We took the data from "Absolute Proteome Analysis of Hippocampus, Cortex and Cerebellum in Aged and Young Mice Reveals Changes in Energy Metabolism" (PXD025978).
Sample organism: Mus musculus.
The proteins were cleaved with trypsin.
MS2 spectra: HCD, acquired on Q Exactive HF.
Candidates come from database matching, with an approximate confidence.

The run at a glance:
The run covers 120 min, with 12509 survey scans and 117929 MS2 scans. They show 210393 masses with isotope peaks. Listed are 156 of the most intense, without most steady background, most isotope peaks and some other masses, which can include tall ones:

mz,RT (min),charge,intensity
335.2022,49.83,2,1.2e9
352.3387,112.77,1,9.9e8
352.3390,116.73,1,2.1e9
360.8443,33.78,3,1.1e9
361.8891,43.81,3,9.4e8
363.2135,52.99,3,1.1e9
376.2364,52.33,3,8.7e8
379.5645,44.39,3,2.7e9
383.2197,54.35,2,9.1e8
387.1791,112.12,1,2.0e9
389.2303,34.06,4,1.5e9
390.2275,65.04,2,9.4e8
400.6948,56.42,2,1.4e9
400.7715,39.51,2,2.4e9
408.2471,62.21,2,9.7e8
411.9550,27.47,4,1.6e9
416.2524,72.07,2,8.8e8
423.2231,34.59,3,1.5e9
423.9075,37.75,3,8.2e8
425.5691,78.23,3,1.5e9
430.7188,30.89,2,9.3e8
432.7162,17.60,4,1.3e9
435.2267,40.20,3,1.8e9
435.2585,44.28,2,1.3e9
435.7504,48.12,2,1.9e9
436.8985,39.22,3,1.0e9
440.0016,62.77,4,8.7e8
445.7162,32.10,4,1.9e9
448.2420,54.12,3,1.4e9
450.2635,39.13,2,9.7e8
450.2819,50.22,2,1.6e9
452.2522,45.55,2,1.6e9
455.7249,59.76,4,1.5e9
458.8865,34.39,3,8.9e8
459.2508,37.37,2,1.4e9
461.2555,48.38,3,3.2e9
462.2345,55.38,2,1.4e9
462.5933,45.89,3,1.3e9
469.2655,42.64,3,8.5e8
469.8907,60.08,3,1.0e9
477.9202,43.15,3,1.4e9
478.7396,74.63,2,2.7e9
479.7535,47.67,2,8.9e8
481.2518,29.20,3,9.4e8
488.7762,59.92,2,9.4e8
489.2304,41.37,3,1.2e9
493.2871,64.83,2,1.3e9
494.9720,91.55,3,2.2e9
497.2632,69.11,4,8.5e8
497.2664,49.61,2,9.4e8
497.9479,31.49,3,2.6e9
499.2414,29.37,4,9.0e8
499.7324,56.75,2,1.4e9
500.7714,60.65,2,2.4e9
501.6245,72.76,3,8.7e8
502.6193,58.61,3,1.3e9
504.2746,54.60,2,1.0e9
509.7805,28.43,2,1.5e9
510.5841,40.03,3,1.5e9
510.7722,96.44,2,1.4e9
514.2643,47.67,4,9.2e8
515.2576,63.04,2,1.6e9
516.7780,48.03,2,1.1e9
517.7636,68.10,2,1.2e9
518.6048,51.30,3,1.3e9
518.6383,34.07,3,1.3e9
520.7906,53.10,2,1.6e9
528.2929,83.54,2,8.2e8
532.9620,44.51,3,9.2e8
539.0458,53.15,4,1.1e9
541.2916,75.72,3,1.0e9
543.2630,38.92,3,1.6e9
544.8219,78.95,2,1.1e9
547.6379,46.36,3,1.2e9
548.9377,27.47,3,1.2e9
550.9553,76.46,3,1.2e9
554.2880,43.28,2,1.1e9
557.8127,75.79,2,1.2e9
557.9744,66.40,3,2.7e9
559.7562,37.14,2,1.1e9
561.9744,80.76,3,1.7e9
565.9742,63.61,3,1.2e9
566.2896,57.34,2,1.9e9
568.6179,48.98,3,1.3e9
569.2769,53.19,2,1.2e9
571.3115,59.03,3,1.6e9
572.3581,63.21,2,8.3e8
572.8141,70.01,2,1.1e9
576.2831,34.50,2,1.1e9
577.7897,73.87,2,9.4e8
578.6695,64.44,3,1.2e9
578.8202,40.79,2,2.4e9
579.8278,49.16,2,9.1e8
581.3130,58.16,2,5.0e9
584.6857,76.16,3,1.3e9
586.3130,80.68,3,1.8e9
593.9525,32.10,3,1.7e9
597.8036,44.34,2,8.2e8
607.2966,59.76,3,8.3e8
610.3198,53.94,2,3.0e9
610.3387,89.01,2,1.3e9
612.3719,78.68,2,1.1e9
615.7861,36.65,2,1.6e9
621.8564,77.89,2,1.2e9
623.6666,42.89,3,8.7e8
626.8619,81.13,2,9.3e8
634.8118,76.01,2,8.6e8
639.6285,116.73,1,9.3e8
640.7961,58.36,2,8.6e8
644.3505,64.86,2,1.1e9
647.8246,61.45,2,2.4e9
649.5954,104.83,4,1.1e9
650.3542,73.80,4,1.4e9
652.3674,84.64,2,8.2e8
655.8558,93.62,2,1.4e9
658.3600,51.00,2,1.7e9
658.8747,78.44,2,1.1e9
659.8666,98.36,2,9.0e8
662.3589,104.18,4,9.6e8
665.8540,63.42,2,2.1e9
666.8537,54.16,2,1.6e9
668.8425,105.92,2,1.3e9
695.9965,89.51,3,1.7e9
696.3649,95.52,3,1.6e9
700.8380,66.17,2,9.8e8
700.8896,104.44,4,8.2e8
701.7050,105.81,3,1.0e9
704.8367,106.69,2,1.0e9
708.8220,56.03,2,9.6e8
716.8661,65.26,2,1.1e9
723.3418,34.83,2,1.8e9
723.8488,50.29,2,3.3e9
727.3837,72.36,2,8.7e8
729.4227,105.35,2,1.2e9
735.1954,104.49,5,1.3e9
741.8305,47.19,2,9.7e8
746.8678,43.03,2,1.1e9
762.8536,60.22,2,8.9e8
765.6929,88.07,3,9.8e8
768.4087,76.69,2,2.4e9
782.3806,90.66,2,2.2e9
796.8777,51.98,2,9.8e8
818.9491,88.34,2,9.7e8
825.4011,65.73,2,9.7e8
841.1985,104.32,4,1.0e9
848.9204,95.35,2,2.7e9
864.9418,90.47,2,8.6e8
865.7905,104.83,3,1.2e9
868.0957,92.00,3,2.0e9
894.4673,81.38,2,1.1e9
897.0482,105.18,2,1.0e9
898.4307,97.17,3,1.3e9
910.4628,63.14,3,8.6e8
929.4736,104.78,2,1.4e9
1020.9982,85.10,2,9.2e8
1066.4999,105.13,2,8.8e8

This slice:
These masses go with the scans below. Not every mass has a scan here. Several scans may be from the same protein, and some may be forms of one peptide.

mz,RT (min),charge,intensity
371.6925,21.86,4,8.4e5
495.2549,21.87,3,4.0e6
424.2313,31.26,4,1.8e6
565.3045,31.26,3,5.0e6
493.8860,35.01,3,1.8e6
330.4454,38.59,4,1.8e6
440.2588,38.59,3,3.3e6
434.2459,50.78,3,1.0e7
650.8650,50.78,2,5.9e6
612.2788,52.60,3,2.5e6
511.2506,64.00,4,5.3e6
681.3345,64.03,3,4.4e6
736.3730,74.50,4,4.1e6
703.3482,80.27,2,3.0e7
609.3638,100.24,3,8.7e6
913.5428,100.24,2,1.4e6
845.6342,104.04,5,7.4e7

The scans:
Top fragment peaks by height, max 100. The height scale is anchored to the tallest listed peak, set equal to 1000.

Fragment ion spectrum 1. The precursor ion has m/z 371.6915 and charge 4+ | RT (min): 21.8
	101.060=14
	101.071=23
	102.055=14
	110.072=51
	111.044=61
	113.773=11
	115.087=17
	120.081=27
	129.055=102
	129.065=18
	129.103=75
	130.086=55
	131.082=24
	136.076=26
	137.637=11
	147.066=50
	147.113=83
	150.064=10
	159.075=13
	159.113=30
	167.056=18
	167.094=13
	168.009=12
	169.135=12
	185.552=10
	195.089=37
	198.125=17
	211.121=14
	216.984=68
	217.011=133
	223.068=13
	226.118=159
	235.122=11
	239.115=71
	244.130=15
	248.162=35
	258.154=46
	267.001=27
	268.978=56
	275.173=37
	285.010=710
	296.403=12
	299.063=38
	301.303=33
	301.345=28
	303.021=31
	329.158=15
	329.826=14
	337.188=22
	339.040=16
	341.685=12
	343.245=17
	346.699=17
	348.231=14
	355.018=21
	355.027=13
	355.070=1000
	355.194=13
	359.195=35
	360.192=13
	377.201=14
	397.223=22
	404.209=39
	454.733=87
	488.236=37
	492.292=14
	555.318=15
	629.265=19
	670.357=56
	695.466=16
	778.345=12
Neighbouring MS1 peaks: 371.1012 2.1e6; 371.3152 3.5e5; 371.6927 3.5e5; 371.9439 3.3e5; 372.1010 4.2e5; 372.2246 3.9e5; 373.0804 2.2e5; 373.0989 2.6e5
Peptide matches:
1. THIRLGDDAQETK, fairly confident
Explained peaks: 101.071 (immonium Q); 102.055 (immonium E); 110.072 (immonium H); 129.103 (y1-H2O); 130.086 (y1-NH3); 147.113 (y1); 211.121 (a2); 239.115 (b2); 244.130 (y4-H2O++); 248.162 (y2); 359.195 (y3-H2O); 377.201 (y3); 397.223 (b7++); 454.733 (b8++); 488.236 (y4-NH3)

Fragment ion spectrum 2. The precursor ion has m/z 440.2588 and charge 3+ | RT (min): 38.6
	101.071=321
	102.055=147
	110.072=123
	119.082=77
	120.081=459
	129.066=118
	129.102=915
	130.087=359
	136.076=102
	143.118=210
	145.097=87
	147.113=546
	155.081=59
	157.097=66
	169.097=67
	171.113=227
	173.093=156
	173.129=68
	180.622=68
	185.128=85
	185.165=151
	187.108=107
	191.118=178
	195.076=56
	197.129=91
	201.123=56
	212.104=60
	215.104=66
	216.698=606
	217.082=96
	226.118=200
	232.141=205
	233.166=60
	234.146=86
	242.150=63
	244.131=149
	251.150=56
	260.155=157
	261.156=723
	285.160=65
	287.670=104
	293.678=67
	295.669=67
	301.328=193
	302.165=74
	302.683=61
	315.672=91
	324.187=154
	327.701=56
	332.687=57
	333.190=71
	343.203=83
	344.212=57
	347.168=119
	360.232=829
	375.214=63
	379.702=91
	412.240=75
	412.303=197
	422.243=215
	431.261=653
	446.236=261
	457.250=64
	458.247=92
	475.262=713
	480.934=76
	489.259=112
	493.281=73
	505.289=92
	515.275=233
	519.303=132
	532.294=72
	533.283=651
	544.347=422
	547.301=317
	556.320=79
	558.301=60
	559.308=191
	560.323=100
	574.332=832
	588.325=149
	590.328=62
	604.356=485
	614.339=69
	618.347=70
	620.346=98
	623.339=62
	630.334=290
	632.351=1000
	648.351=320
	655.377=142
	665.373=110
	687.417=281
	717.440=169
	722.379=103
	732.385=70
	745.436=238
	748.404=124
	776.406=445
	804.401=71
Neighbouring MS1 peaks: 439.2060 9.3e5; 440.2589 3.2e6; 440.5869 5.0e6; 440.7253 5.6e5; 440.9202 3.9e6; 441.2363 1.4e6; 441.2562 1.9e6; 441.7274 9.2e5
Peptide matches:
1. ARGFTVIVDGRK, confident
Explained peaks: 120.081 (immonium F); 129.102 (y1-H2O); 130.087 (y1-NH3); 147.113 (y1); 180.622 (y3++); 287.670 (y5++); 344.212 (y6++); 360.232 (y3); 457.250 (y4-H2O); 475.262 (y4); 505.289 (a5); 515.275 (b5-H2O); 533.283 (b5); 556.320 (y5-H2O); 574.332 (y5); 604.356 (a6); 614.339 (b6-H2O); 632.351 (b6); 687.417 (y6); 717.440 (a7); 745.436 (b7)

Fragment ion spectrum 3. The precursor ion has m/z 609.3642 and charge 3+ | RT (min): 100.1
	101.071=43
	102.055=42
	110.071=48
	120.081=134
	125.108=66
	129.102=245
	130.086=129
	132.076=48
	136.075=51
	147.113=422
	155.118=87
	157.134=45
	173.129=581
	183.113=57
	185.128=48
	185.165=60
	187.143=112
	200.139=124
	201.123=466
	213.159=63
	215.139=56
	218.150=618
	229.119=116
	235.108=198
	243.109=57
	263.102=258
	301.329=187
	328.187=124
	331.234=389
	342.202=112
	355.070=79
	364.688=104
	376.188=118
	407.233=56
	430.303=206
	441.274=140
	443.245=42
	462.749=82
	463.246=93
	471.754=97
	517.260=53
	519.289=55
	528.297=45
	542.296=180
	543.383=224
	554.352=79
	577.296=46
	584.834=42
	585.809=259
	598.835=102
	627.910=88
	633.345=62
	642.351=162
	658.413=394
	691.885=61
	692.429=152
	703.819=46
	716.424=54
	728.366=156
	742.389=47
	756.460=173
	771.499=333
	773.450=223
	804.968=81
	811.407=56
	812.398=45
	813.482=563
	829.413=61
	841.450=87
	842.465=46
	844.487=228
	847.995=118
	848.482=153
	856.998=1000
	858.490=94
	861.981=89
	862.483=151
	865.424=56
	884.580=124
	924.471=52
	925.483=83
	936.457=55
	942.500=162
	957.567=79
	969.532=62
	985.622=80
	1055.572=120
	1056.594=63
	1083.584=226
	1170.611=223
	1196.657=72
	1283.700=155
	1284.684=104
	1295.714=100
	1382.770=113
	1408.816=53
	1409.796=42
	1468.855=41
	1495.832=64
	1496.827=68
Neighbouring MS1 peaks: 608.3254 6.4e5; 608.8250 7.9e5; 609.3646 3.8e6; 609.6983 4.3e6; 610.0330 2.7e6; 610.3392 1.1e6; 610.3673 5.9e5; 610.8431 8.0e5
Peptide matches:
1. LSNQERITLLDIVIAK, confident
Explained peaks: 101.071 (immonium Q); 102.055 (immonium E); 129.102 (y1-H2O); 130.086 (y1-NH3); 147.113 (y1); 157.134 (int. IA-CO); 173.129 (a2); 183.113 (b2-H2O); 185.128 (int. IA); 185.165 (int. IV-CO); 187.143 (int. IT-CO); 200.139 (y2-H2O); 201.123 (b2); 213.159 (int. IV); 215.139 (int. IT); 218.150 (y2); 229.119 (int. LD); 243.109 (int. NQ); 328.187 (int. DIV); 331.234 (y3); 342.202 (int. LLD); 364.688 (b6++); 430.303 (y4); 462.749 (b8-H2O++); 463.246 (b8-NH3++); 471.754 (b8++); 519.289 (b9-H2O++); 528.297 (b9++); 543.383 (y5); 584.834 (b10++); 627.910 (y11++); 633.345 (b11-H2O++); 642.351 (b11++); 658.413 (y6); 692.429 (y12++); 728.366 (b6); 756.460 (y13++); 771.499 (y7); 804.968 (b14++); 813.482 (y14++); 841.450 (b7); 847.995 (y15-H2O++); 848.482 (y15-NH3++); 856.998 (y15++); 884.580 (y8); 942.500 (b8); 985.622 (y9); 1283.700 (b11); 1495.832 (b13); 1496.827 (b13 iso1)
Apparently also in the isolation window: DFLAGGIAAAVSK, 2+, precursor 610.34. Ions: 263.102 (b2); 376.188 (b3); 773.450 (y9); 844.487 (y10); 957.567 (y11)

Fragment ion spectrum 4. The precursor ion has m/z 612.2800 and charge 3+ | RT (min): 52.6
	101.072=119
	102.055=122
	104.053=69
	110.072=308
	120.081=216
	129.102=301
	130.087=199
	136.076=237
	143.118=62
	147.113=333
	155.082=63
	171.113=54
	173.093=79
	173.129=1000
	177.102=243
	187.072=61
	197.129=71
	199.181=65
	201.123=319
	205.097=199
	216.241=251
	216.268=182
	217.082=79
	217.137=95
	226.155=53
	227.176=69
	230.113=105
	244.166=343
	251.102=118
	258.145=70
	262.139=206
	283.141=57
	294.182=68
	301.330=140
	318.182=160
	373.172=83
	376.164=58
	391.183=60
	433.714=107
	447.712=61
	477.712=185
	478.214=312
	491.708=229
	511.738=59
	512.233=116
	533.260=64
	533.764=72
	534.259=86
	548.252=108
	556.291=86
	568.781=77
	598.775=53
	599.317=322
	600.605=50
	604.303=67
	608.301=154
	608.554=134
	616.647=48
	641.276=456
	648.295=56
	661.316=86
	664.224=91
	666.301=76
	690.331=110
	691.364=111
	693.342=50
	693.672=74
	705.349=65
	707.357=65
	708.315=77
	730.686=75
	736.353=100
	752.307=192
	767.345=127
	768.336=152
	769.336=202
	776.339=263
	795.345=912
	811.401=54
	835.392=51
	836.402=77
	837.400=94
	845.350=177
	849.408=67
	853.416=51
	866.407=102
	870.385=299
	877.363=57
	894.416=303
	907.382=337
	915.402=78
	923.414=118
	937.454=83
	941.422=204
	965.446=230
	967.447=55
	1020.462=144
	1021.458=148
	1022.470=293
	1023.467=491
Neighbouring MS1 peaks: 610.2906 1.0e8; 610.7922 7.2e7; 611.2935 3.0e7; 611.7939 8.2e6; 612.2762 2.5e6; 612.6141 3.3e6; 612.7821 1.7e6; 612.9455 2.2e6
Peptide matches:
1. SGMRFSEVATQYSEDK, confident
Explained peaks: 101.072 (immonium Q); 102.055 (immonium E); 104.053 (immonium M); 120.081 (immonium F); 129.102 (y1-H2O); 130.087 (y1-NH3); 136.076 (immonium Y); 147.113 (y1); 262.139 (y2); 373.172 (y3-H2O); 376.164 (y6-H2O++); 391.183 (y3); 447.712 (b8++); 478.214 (y4); 511.738 (y9-H2O++); 512.233 (y9-NH3++); 641.276 (y5); 648.295 (b6-H2O); 666.301 (b6); 752.307 (y6-NH3); 767.345 (a7); 769.336 (y6); 795.345 (b7); 870.385 (y7); 894.416 (b8); 923.414 (y8-H2O); 937.454 (a9); 941.422 (y8); 965.446 (b9); 1022.470 (y9-H2O); 1023.467 (y9-NH3)

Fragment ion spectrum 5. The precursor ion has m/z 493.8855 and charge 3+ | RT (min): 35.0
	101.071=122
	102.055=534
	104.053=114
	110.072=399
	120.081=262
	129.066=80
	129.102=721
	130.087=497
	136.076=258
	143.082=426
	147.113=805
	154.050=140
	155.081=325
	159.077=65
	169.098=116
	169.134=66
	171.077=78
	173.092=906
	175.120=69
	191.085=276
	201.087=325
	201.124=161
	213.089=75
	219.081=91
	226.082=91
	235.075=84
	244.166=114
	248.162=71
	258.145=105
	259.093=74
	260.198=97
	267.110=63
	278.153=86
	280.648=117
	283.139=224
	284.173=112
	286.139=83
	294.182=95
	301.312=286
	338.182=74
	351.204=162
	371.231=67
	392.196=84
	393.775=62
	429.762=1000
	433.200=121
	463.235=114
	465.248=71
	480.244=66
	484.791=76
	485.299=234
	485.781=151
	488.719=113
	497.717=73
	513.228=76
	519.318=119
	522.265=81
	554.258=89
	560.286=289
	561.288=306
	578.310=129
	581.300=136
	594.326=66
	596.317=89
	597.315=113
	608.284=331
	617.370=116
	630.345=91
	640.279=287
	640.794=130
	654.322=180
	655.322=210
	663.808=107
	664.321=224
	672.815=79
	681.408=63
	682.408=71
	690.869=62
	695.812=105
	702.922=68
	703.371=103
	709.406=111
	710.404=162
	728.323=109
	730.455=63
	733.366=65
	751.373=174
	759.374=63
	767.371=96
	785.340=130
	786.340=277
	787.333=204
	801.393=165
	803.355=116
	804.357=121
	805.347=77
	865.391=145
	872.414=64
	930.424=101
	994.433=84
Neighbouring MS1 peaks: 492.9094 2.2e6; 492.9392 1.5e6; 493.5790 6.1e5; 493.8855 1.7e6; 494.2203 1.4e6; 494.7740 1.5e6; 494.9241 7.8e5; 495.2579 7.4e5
Peptide matches:
1. AEGDIEHM[+15.9949]TEGFK, confident
Explained peaks: 102.055 (immonium E); 104.053 (immonium M); 110.072 (immonium H); 120.081 (immonium F); 129.102 (y1-H2O); 130.087 (y1-NH3); 147.113 (y1); 173.092 (a2); 201.087 (b2); 286.139 (int. GDI); 294.182 (y2); 351.204 (y3); 433.200 (y7++); 480.244 (y4); 488.719 (y8-H2O++); 497.717 (y8++); 522.265 (y9-CH4SO++); 554.258 (y9++); 581.300 (y5); 608.284 (y11-CH4SO++); 640.279 (y11++); 695.812 (y12-H2O++); 728.323 (y6); 801.393 (y7-CH4SO); 865.391 (y7); 994.433 (y8)

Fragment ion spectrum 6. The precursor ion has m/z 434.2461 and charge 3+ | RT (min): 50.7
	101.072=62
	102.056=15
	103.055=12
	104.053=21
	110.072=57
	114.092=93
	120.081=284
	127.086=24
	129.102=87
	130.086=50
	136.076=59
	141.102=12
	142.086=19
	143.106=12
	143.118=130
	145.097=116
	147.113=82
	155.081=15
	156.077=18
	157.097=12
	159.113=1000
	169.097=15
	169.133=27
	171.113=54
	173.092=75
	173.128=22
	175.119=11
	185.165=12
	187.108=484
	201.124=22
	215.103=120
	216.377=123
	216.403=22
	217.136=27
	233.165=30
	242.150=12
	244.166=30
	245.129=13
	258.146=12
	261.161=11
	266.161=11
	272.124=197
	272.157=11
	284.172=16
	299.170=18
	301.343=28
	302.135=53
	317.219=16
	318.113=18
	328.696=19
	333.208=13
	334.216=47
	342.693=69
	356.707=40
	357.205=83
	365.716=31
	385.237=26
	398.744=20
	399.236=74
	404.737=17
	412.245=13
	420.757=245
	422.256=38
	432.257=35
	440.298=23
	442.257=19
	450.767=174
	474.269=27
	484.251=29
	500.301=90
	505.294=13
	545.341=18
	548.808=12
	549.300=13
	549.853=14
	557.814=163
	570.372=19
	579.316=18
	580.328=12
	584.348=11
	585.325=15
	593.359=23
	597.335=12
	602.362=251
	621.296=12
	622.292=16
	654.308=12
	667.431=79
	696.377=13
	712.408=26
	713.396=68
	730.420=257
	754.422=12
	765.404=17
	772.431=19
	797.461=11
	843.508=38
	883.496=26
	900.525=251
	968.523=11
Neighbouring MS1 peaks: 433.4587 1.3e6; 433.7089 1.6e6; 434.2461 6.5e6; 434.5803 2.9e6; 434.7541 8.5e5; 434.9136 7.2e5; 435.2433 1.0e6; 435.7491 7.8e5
Peptide matches:
1. SVDVGLQGLREK, confident
Explained peaks: 101.072 (immonium Q); 102.056 (immonium E); 129.102 (y1-H2O); 130.086 (y1-NH3); 143.118 (int. GL-CO); 147.113 (y1); 157.097 (int. VG); 159.113 (a2); 169.097 (b2-H2O); 171.113 (int. GL); 187.108 (b2); 215.103 (int. VD); 242.150 (int. LQ); 258.146 (y2-H2O); 272.124 (int. DVG); 299.170 (int. GLQ); 302.135 (b3); 356.707 (y6-H2O++); 357.205 (y6-NH3++); 365.716 (y6++); 399.236 (int. LRE); 422.256 (y7++); 432.257 (y3); 442.257 (y8-NH3++); 450.767 (y8++); 500.301 (y9++); 545.341 (y4); 548.808 (y10-H2O++); 549.300 (y10-NH3++); 557.814 (y10++); 584.348 (y5-H2O); 602.362 (y5); 712.408 (y6-H2O); 713.396 (y6-NH3); 730.420 (y6); 843.508 (y7); 883.496 (y8-NH3); 900.525 (y8)

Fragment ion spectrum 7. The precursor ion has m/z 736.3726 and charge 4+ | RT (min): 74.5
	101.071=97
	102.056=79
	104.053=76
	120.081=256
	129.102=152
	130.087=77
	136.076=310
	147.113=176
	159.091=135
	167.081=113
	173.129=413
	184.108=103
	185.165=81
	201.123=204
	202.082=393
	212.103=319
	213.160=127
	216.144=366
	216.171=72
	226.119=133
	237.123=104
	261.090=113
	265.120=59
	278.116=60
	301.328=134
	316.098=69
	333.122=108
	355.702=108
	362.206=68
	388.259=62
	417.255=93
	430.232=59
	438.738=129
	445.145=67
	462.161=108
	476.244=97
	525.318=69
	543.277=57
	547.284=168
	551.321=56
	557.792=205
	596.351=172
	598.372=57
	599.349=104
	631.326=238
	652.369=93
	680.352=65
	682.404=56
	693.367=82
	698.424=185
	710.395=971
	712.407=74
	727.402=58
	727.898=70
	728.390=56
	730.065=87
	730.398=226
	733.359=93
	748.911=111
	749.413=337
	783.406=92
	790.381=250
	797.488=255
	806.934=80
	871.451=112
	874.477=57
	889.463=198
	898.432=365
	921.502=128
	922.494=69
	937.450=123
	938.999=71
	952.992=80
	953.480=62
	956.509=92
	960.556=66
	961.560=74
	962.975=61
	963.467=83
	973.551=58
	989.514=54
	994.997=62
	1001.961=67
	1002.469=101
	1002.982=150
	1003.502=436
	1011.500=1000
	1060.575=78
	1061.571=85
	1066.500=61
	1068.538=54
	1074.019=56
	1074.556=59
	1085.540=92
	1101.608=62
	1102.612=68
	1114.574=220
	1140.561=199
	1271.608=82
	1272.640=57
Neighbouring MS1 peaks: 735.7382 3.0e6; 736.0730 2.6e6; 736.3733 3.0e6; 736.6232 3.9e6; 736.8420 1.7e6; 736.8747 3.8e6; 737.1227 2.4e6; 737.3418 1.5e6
Peptide matches:
1. ASRPIANPNPGFRQQLEEFGWANSQK, confident
Explained peaks: 101.071 (immonium Q); 102.056 (immonium E); 120.081 (immonium F); 129.102 (y1-H2O); 130.087 (y1-NH3); 147.113 (y1); 159.091 (immonium W); 355.702 (b7++); 362.206 (y3); 476.244 (y4); 525.318 (b5); 547.284 (y5); 596.351 (b6); 682.404 (a7); 693.367 (b7-NH3); 710.395 (b7); 733.359 (y6); 790.381 (y7); 874.477 (b16++); 921.502 (b9); 937.450 (y8); 938.999 (b17++); 962.975 (y16++); 994.997 (b18-NH3++); 1002.982 (y17-NH3++); 1003.502 (b18++); 1011.500 (y17++); 1066.500 (y9); 1068.538 (b19-NH3++)
Apparently also in the isolation window: SNMEIDMTYQLK, 2+, precursor 736.84. Ions: 202.082 (b2); 333.122 (b3); 388.259 (y3); 551.321 (y4); 652.369 (y5); 783.406 (y6); 898.432 (y7); 1140.561 (y9); 1271.608 (y10)

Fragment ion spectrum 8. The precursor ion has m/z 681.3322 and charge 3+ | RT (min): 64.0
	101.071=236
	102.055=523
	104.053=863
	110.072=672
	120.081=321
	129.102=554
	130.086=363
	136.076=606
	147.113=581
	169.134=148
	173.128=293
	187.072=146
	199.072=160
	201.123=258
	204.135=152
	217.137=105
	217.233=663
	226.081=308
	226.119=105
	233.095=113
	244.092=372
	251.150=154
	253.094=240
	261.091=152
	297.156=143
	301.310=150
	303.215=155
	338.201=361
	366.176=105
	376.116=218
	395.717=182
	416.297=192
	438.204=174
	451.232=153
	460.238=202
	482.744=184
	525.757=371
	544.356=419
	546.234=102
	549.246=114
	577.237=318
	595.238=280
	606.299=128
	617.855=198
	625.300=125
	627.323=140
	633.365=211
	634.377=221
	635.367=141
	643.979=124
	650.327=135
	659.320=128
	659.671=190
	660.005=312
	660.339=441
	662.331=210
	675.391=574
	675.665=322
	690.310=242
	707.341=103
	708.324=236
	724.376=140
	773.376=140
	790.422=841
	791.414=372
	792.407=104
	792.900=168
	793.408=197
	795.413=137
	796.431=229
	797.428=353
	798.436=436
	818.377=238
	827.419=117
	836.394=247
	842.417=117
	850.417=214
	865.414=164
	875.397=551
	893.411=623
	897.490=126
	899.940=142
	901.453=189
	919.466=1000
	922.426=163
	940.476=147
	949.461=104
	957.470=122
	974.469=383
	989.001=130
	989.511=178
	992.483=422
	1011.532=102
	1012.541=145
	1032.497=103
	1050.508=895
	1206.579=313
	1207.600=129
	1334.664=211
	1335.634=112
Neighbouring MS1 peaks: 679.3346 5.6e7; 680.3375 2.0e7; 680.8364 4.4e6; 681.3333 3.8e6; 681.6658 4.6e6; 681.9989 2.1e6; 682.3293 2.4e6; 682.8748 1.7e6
Peptide matches:
1. ENVDHIQGVMEDMQLRK, confident
Explained peaks: 101.071 (immonium Q); 102.055 (a1); 104.053 (immonium M); 110.072 (immonium H); 129.102 (y1-H2O); 130.086 (y1-NH3); 147.113 (y1); 226.081 (b2-H2O); 233.095 (int. ME-CO); 244.092 (b2); 251.150 (int. HI); 253.094 (int. DH); 261.091 (int. ME); 303.215 (y2); 338.201 (y5++); 366.176 (int. DHI); 376.116 (int. MED); 395.717 (y6++); 416.297 (y3); 438.204 (b8-H2O++); 451.232 (y7-H2O++); 460.238 (y7++); 525.757 (y8++); 544.356 (y4); 577.237 (b5-H2O); 595.238 (b5); 659.320 (y11-NH3++); 675.391 (y5); 675.665 (prec-NH3+++); 690.310 (b6-H2O); 708.324 (b6); 724.376 (y12++); 790.422 (y6); 792.900 (y13++); 793.408 (y13++ iso1); 818.377 (b7-H2O); 836.394 (b7); 850.417 (y14++); 865.414 (a8); 875.397 (b8-H2O); 893.411 (b8); 899.940 (y15++); 901.453 (y7-H2O); 919.466 (y7); 974.469 (b9-H2O); 992.483 (b9); 1032.497 (y8-H2O); 1050.508 (y8); 1206.579 (y10); 1334.664 (y11)

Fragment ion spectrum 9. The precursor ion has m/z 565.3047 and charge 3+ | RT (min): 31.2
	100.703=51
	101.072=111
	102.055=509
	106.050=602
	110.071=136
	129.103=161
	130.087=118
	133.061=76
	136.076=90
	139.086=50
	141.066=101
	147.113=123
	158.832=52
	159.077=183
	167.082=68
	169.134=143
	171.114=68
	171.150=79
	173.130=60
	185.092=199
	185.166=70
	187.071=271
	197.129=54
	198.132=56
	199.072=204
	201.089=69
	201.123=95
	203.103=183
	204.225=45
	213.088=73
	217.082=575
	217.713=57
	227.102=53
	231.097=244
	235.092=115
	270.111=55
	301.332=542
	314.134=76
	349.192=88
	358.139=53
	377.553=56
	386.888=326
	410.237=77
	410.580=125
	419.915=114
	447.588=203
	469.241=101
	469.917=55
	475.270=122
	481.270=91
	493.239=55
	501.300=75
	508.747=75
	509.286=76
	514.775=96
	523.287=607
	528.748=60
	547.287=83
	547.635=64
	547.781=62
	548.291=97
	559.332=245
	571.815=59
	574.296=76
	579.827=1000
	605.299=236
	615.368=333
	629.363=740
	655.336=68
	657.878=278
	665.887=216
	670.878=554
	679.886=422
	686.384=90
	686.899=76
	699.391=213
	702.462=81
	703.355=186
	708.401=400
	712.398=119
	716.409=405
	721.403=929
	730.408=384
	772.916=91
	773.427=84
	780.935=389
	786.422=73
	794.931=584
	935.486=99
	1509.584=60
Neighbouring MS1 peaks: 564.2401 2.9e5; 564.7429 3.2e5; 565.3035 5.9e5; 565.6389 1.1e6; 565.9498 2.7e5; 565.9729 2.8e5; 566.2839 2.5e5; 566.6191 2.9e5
Peptide matches:
1. RQQLRHPELVTTES, confident
Explained peaks: 101.072 (immonium Q); 102.055 (immonium E); 106.050 (y1); 110.071 (immonium H); 173.130 (int. VT-CO); 185.092 (int. TT-H2O); 201.123 (int. VT); 203.103 (int. TT); 213.088 (int. TE-H2O); 217.082 (y2-H2O); 227.102 (int. PE); 231.097 (int. TE); 235.092 (y2); 410.237 (b6++); 509.286 (b4-NH3); 514.775 (b8-NH3++); 523.287 (b8++); 579.827 (b9++); 629.363 (b10++); 670.878 (b11-H2O++); 679.886 (b11++); 721.403 (b12-H2O++); 730.408 (b12++); 786.422 (b13-NH3++); 794.931 (b13++)

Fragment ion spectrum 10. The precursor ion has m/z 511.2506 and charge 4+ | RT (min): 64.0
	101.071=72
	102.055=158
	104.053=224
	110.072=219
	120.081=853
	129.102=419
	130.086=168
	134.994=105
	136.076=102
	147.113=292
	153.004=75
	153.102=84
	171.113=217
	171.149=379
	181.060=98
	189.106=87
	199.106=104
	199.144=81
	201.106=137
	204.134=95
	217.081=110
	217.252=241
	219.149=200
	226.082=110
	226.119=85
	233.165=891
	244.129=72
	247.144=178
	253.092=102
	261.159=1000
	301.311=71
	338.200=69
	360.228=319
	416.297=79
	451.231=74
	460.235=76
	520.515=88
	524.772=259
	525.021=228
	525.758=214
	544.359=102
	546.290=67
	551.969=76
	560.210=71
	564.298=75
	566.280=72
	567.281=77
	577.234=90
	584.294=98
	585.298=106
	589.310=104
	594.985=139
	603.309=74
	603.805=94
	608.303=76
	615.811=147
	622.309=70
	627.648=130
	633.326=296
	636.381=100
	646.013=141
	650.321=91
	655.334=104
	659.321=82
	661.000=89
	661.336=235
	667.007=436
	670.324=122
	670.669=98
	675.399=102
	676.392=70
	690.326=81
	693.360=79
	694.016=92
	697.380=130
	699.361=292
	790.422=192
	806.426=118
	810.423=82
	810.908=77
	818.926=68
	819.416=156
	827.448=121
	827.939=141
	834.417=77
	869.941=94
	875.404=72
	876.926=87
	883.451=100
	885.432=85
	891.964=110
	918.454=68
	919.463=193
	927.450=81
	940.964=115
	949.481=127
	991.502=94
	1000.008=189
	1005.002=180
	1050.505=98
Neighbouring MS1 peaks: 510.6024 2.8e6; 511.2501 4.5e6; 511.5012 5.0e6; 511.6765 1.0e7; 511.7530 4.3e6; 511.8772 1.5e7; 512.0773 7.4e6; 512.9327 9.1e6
Same neutral mass as scan 8, at another charge and at about the same time. The peaks in common include that scan's y4, y5, y5++, y6, y7, y7++, y8 and y8++.
Peptide matches:
1. ENVDHIQGVMEDMQLRK, confident
Explained peaks: 101.071 (immonium Q); 102.055 (a1); 104.053 (immonium M); 110.072 (immonium H); 129.102 (y1-H2O); 130.086 (y1-NH3); 147.113 (y1); 226.082 (b2-H2O); 338.200 (y5++); 416.297 (y3); 451.231 (y7-H2O++); 460.235 (y7++); 525.758 (y8++); 544.359 (y4); 566.280 (y9-H2O++); 567.281 (y14+++); 577.234 (b5-H2O); 603.805 (y10++); 659.321 (y11-NH3++); 675.399 (y5); 690.326 (b6-H2O); 790.422 (y6); 875.404 (b8-H2O); 919.463 (y7); 1050.505 (y8)

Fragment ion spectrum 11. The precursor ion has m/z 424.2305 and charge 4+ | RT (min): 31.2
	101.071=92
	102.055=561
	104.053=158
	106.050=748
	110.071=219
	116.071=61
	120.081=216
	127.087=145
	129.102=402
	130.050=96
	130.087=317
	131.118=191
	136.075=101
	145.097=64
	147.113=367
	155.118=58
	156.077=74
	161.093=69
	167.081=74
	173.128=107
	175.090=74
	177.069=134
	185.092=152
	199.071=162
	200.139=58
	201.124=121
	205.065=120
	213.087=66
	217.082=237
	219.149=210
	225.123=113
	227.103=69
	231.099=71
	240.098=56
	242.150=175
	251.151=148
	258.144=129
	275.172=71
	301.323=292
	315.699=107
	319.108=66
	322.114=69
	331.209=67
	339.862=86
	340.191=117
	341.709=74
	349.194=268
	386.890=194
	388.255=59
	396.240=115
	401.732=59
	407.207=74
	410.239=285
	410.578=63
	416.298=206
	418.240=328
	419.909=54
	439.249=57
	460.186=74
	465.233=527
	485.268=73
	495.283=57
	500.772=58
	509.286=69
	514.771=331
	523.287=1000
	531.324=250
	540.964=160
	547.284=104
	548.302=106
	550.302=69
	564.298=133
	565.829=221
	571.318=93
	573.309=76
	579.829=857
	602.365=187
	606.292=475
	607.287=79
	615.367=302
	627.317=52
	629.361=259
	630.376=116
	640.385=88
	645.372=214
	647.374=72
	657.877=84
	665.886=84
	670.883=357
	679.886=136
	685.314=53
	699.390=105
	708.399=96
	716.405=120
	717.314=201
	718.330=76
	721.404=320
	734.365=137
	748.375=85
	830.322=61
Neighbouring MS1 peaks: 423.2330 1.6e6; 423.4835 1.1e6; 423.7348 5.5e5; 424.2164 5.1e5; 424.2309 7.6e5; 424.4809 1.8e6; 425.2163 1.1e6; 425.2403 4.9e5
Same neutral mass as scan 9, at another charge and at about the same time. Shared peaks include that scan's b6++, b8++, b9++, b10++, b11++ and y1.
Peptide matches:
1. RQQLRHPELVTTES, confident
Explained peaks: 101.071 (immonium Q); 102.055 (immonium E); 106.050 (y1); 110.071 (immonium H); 217.082 (y2-H2O); 341.709 (b5++); 349.194 (b8+++); 386.890 (b9+++); 410.239 (b6++); 419.909 (b10+++); 509.286 (b4-NH3); 514.771 (b8-NH3++); 523.287 (b8++); 571.318 (b9-NH3++); 579.829 (b9++); 629.361 (b10++); 670.883 (b11-H2O++); 679.886 (b11++); 721.404 (b12-H2O++)

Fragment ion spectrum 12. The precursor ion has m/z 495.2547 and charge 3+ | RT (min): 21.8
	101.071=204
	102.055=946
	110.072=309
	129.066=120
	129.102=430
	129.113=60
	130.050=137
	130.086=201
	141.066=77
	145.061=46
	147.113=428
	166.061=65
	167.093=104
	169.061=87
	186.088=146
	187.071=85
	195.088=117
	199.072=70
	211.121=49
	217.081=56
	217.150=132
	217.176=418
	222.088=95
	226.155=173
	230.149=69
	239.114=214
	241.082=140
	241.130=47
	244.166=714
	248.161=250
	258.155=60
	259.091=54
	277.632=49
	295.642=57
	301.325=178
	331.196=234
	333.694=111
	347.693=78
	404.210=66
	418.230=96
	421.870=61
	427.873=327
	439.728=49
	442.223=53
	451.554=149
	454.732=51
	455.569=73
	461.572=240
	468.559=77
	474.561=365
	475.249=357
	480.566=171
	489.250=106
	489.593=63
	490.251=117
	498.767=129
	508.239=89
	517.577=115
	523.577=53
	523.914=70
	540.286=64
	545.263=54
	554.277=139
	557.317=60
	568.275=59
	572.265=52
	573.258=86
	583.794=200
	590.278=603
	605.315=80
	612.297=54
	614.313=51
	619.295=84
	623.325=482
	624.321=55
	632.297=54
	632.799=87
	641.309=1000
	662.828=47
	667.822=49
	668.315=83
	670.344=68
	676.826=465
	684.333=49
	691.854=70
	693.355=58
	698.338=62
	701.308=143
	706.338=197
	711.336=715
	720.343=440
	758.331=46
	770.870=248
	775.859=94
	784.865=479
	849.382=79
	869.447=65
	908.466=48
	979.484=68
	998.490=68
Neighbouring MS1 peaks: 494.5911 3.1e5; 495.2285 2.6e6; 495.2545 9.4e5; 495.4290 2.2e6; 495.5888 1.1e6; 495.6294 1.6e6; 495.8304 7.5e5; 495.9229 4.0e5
Same neutral mass as scan 1, at another charge and at about the same time. Shared peaks include that scan's b2, b8++, y1 and y2.
Peptide matches:
1. THIRLGDDAQETK, confident
Explained peaks: 101.071 (immonium Q); 102.055 (immonium E); 110.072 (immonium H); 129.102 (y1-H2O); 129.113 (immonium R); 130.086 (y1-NH3); 147.113 (y1); 211.121 (a2); 230.149 (y2-H2O); 239.114 (b2); 248.161 (y2); 331.196 (b6-NH3++); 454.732 (b8++); 461.572 (y12+++); 489.250 (prec-H2O+++); 490.251 (b9++); 554.277 (b10++); 614.313 (y11-H2O++); 623.325 (y11++); 691.854 (y12++); 908.466 (b8); 979.484 (b9)

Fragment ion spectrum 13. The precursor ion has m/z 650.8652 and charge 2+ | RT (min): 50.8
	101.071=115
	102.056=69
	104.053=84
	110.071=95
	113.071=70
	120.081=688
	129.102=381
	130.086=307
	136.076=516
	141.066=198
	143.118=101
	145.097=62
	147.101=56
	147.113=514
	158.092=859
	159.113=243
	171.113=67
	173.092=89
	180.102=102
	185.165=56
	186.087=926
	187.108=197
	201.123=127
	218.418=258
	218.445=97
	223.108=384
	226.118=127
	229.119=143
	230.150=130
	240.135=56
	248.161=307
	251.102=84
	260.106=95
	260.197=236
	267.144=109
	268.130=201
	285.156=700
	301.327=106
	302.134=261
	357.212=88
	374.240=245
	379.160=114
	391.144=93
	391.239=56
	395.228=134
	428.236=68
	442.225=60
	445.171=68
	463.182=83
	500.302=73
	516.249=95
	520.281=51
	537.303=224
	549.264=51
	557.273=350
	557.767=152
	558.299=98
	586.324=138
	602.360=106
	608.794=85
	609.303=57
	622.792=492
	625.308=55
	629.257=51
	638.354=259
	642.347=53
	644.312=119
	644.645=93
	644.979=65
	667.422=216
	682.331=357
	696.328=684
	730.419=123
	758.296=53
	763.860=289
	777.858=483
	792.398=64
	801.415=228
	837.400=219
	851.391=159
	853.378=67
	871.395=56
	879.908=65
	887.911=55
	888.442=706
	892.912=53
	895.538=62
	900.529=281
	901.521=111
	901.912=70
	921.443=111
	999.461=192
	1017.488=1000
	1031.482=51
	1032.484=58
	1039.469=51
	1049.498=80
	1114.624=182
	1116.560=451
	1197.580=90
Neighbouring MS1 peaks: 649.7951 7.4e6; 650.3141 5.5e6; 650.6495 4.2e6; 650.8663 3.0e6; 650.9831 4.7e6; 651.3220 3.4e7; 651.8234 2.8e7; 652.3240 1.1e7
The same neutral mass as scan 6, in a different charge state and at about the same time. The peaks in common include that scan's b2, b3, y1, y5, y6, y8 and y9++.
Peptide matches:
1. SVDVGLQGLREK, fairly confident
Explained peaks: 101.071 (immonium Q); 102.056 (immonium E); 129.102 (y1-H2O); 130.086 (y1-NH3); 147.113 (y1); 159.113 (a2); 187.108 (b2); 302.134 (b3); 500.302 (y9++); 602.360 (y5); 642.347 (prec-NH3++); 682.331 (b7-NH3); 730.419 (y6); 900.529 (y8); 1114.624 (y10)
Apparently also in the isolation window: NAVESYTYNIK, 2+, precursor 651.32. Ions: 186.087 (b2); 260.197 (y2); 285.156 (b3); 374.240 (y3); 537.303 (y4); 638.354 (y5); 801.415 (y6); 888.442 (y7); 1017.488 (y8); 1116.560 (y9)

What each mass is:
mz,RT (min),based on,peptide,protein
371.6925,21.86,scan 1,THIRLGDDAQETK,Sestd1
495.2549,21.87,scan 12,THIRLGDDAQETK,Sestd1
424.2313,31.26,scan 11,RQQLRHPELVTTES,Sestd1
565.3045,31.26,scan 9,RQQLRHPELVTTES,Sestd1
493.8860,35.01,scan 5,AEGDIEHM[+15.9949]TEGFK,Atxn10
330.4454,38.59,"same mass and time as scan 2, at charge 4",ARGFTVIVDGRK,Sestd1
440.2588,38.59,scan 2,ARGFTVIVDGRK,Sestd1
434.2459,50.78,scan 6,SVDVGLQGLREK,Sestd1
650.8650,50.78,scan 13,SVDVGLQGLREK,Sestd1
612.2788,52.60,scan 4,SGMRFSEVATQYSEDK,Pin4
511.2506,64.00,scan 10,ENVDHIQGVMEDMQLRK,Sestd1
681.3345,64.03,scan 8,ENVDHIQGVMEDMQLRK,Sestd1
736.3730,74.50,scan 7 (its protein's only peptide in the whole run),ASRPIANPNPGFRQQLEEFGWANSQK,Dusp15 (rests on one peptide)
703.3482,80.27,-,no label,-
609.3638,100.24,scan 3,LSNQERITLLDIVIAK,Atxn10
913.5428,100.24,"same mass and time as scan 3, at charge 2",LSNQERITLLDIVIAK,Atxn10
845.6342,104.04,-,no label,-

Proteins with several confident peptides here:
- Scans 1, 2, 6, 8, 9, 10, 11, 12 and 13: 5 peptides of SEC14 domain and spectrin repeat-containing protein 1 (Sestd1, Q80UK0). These scans cover residues 60-71, 426-437, 463-479, 523-535 and 683-696 of its 696 residues.
- Scans 3 and 5: 2 peptides of Ataxin-10 (Atxn10, P28658). These scans cover residues 238-253 and 359-371 of its 475 residues.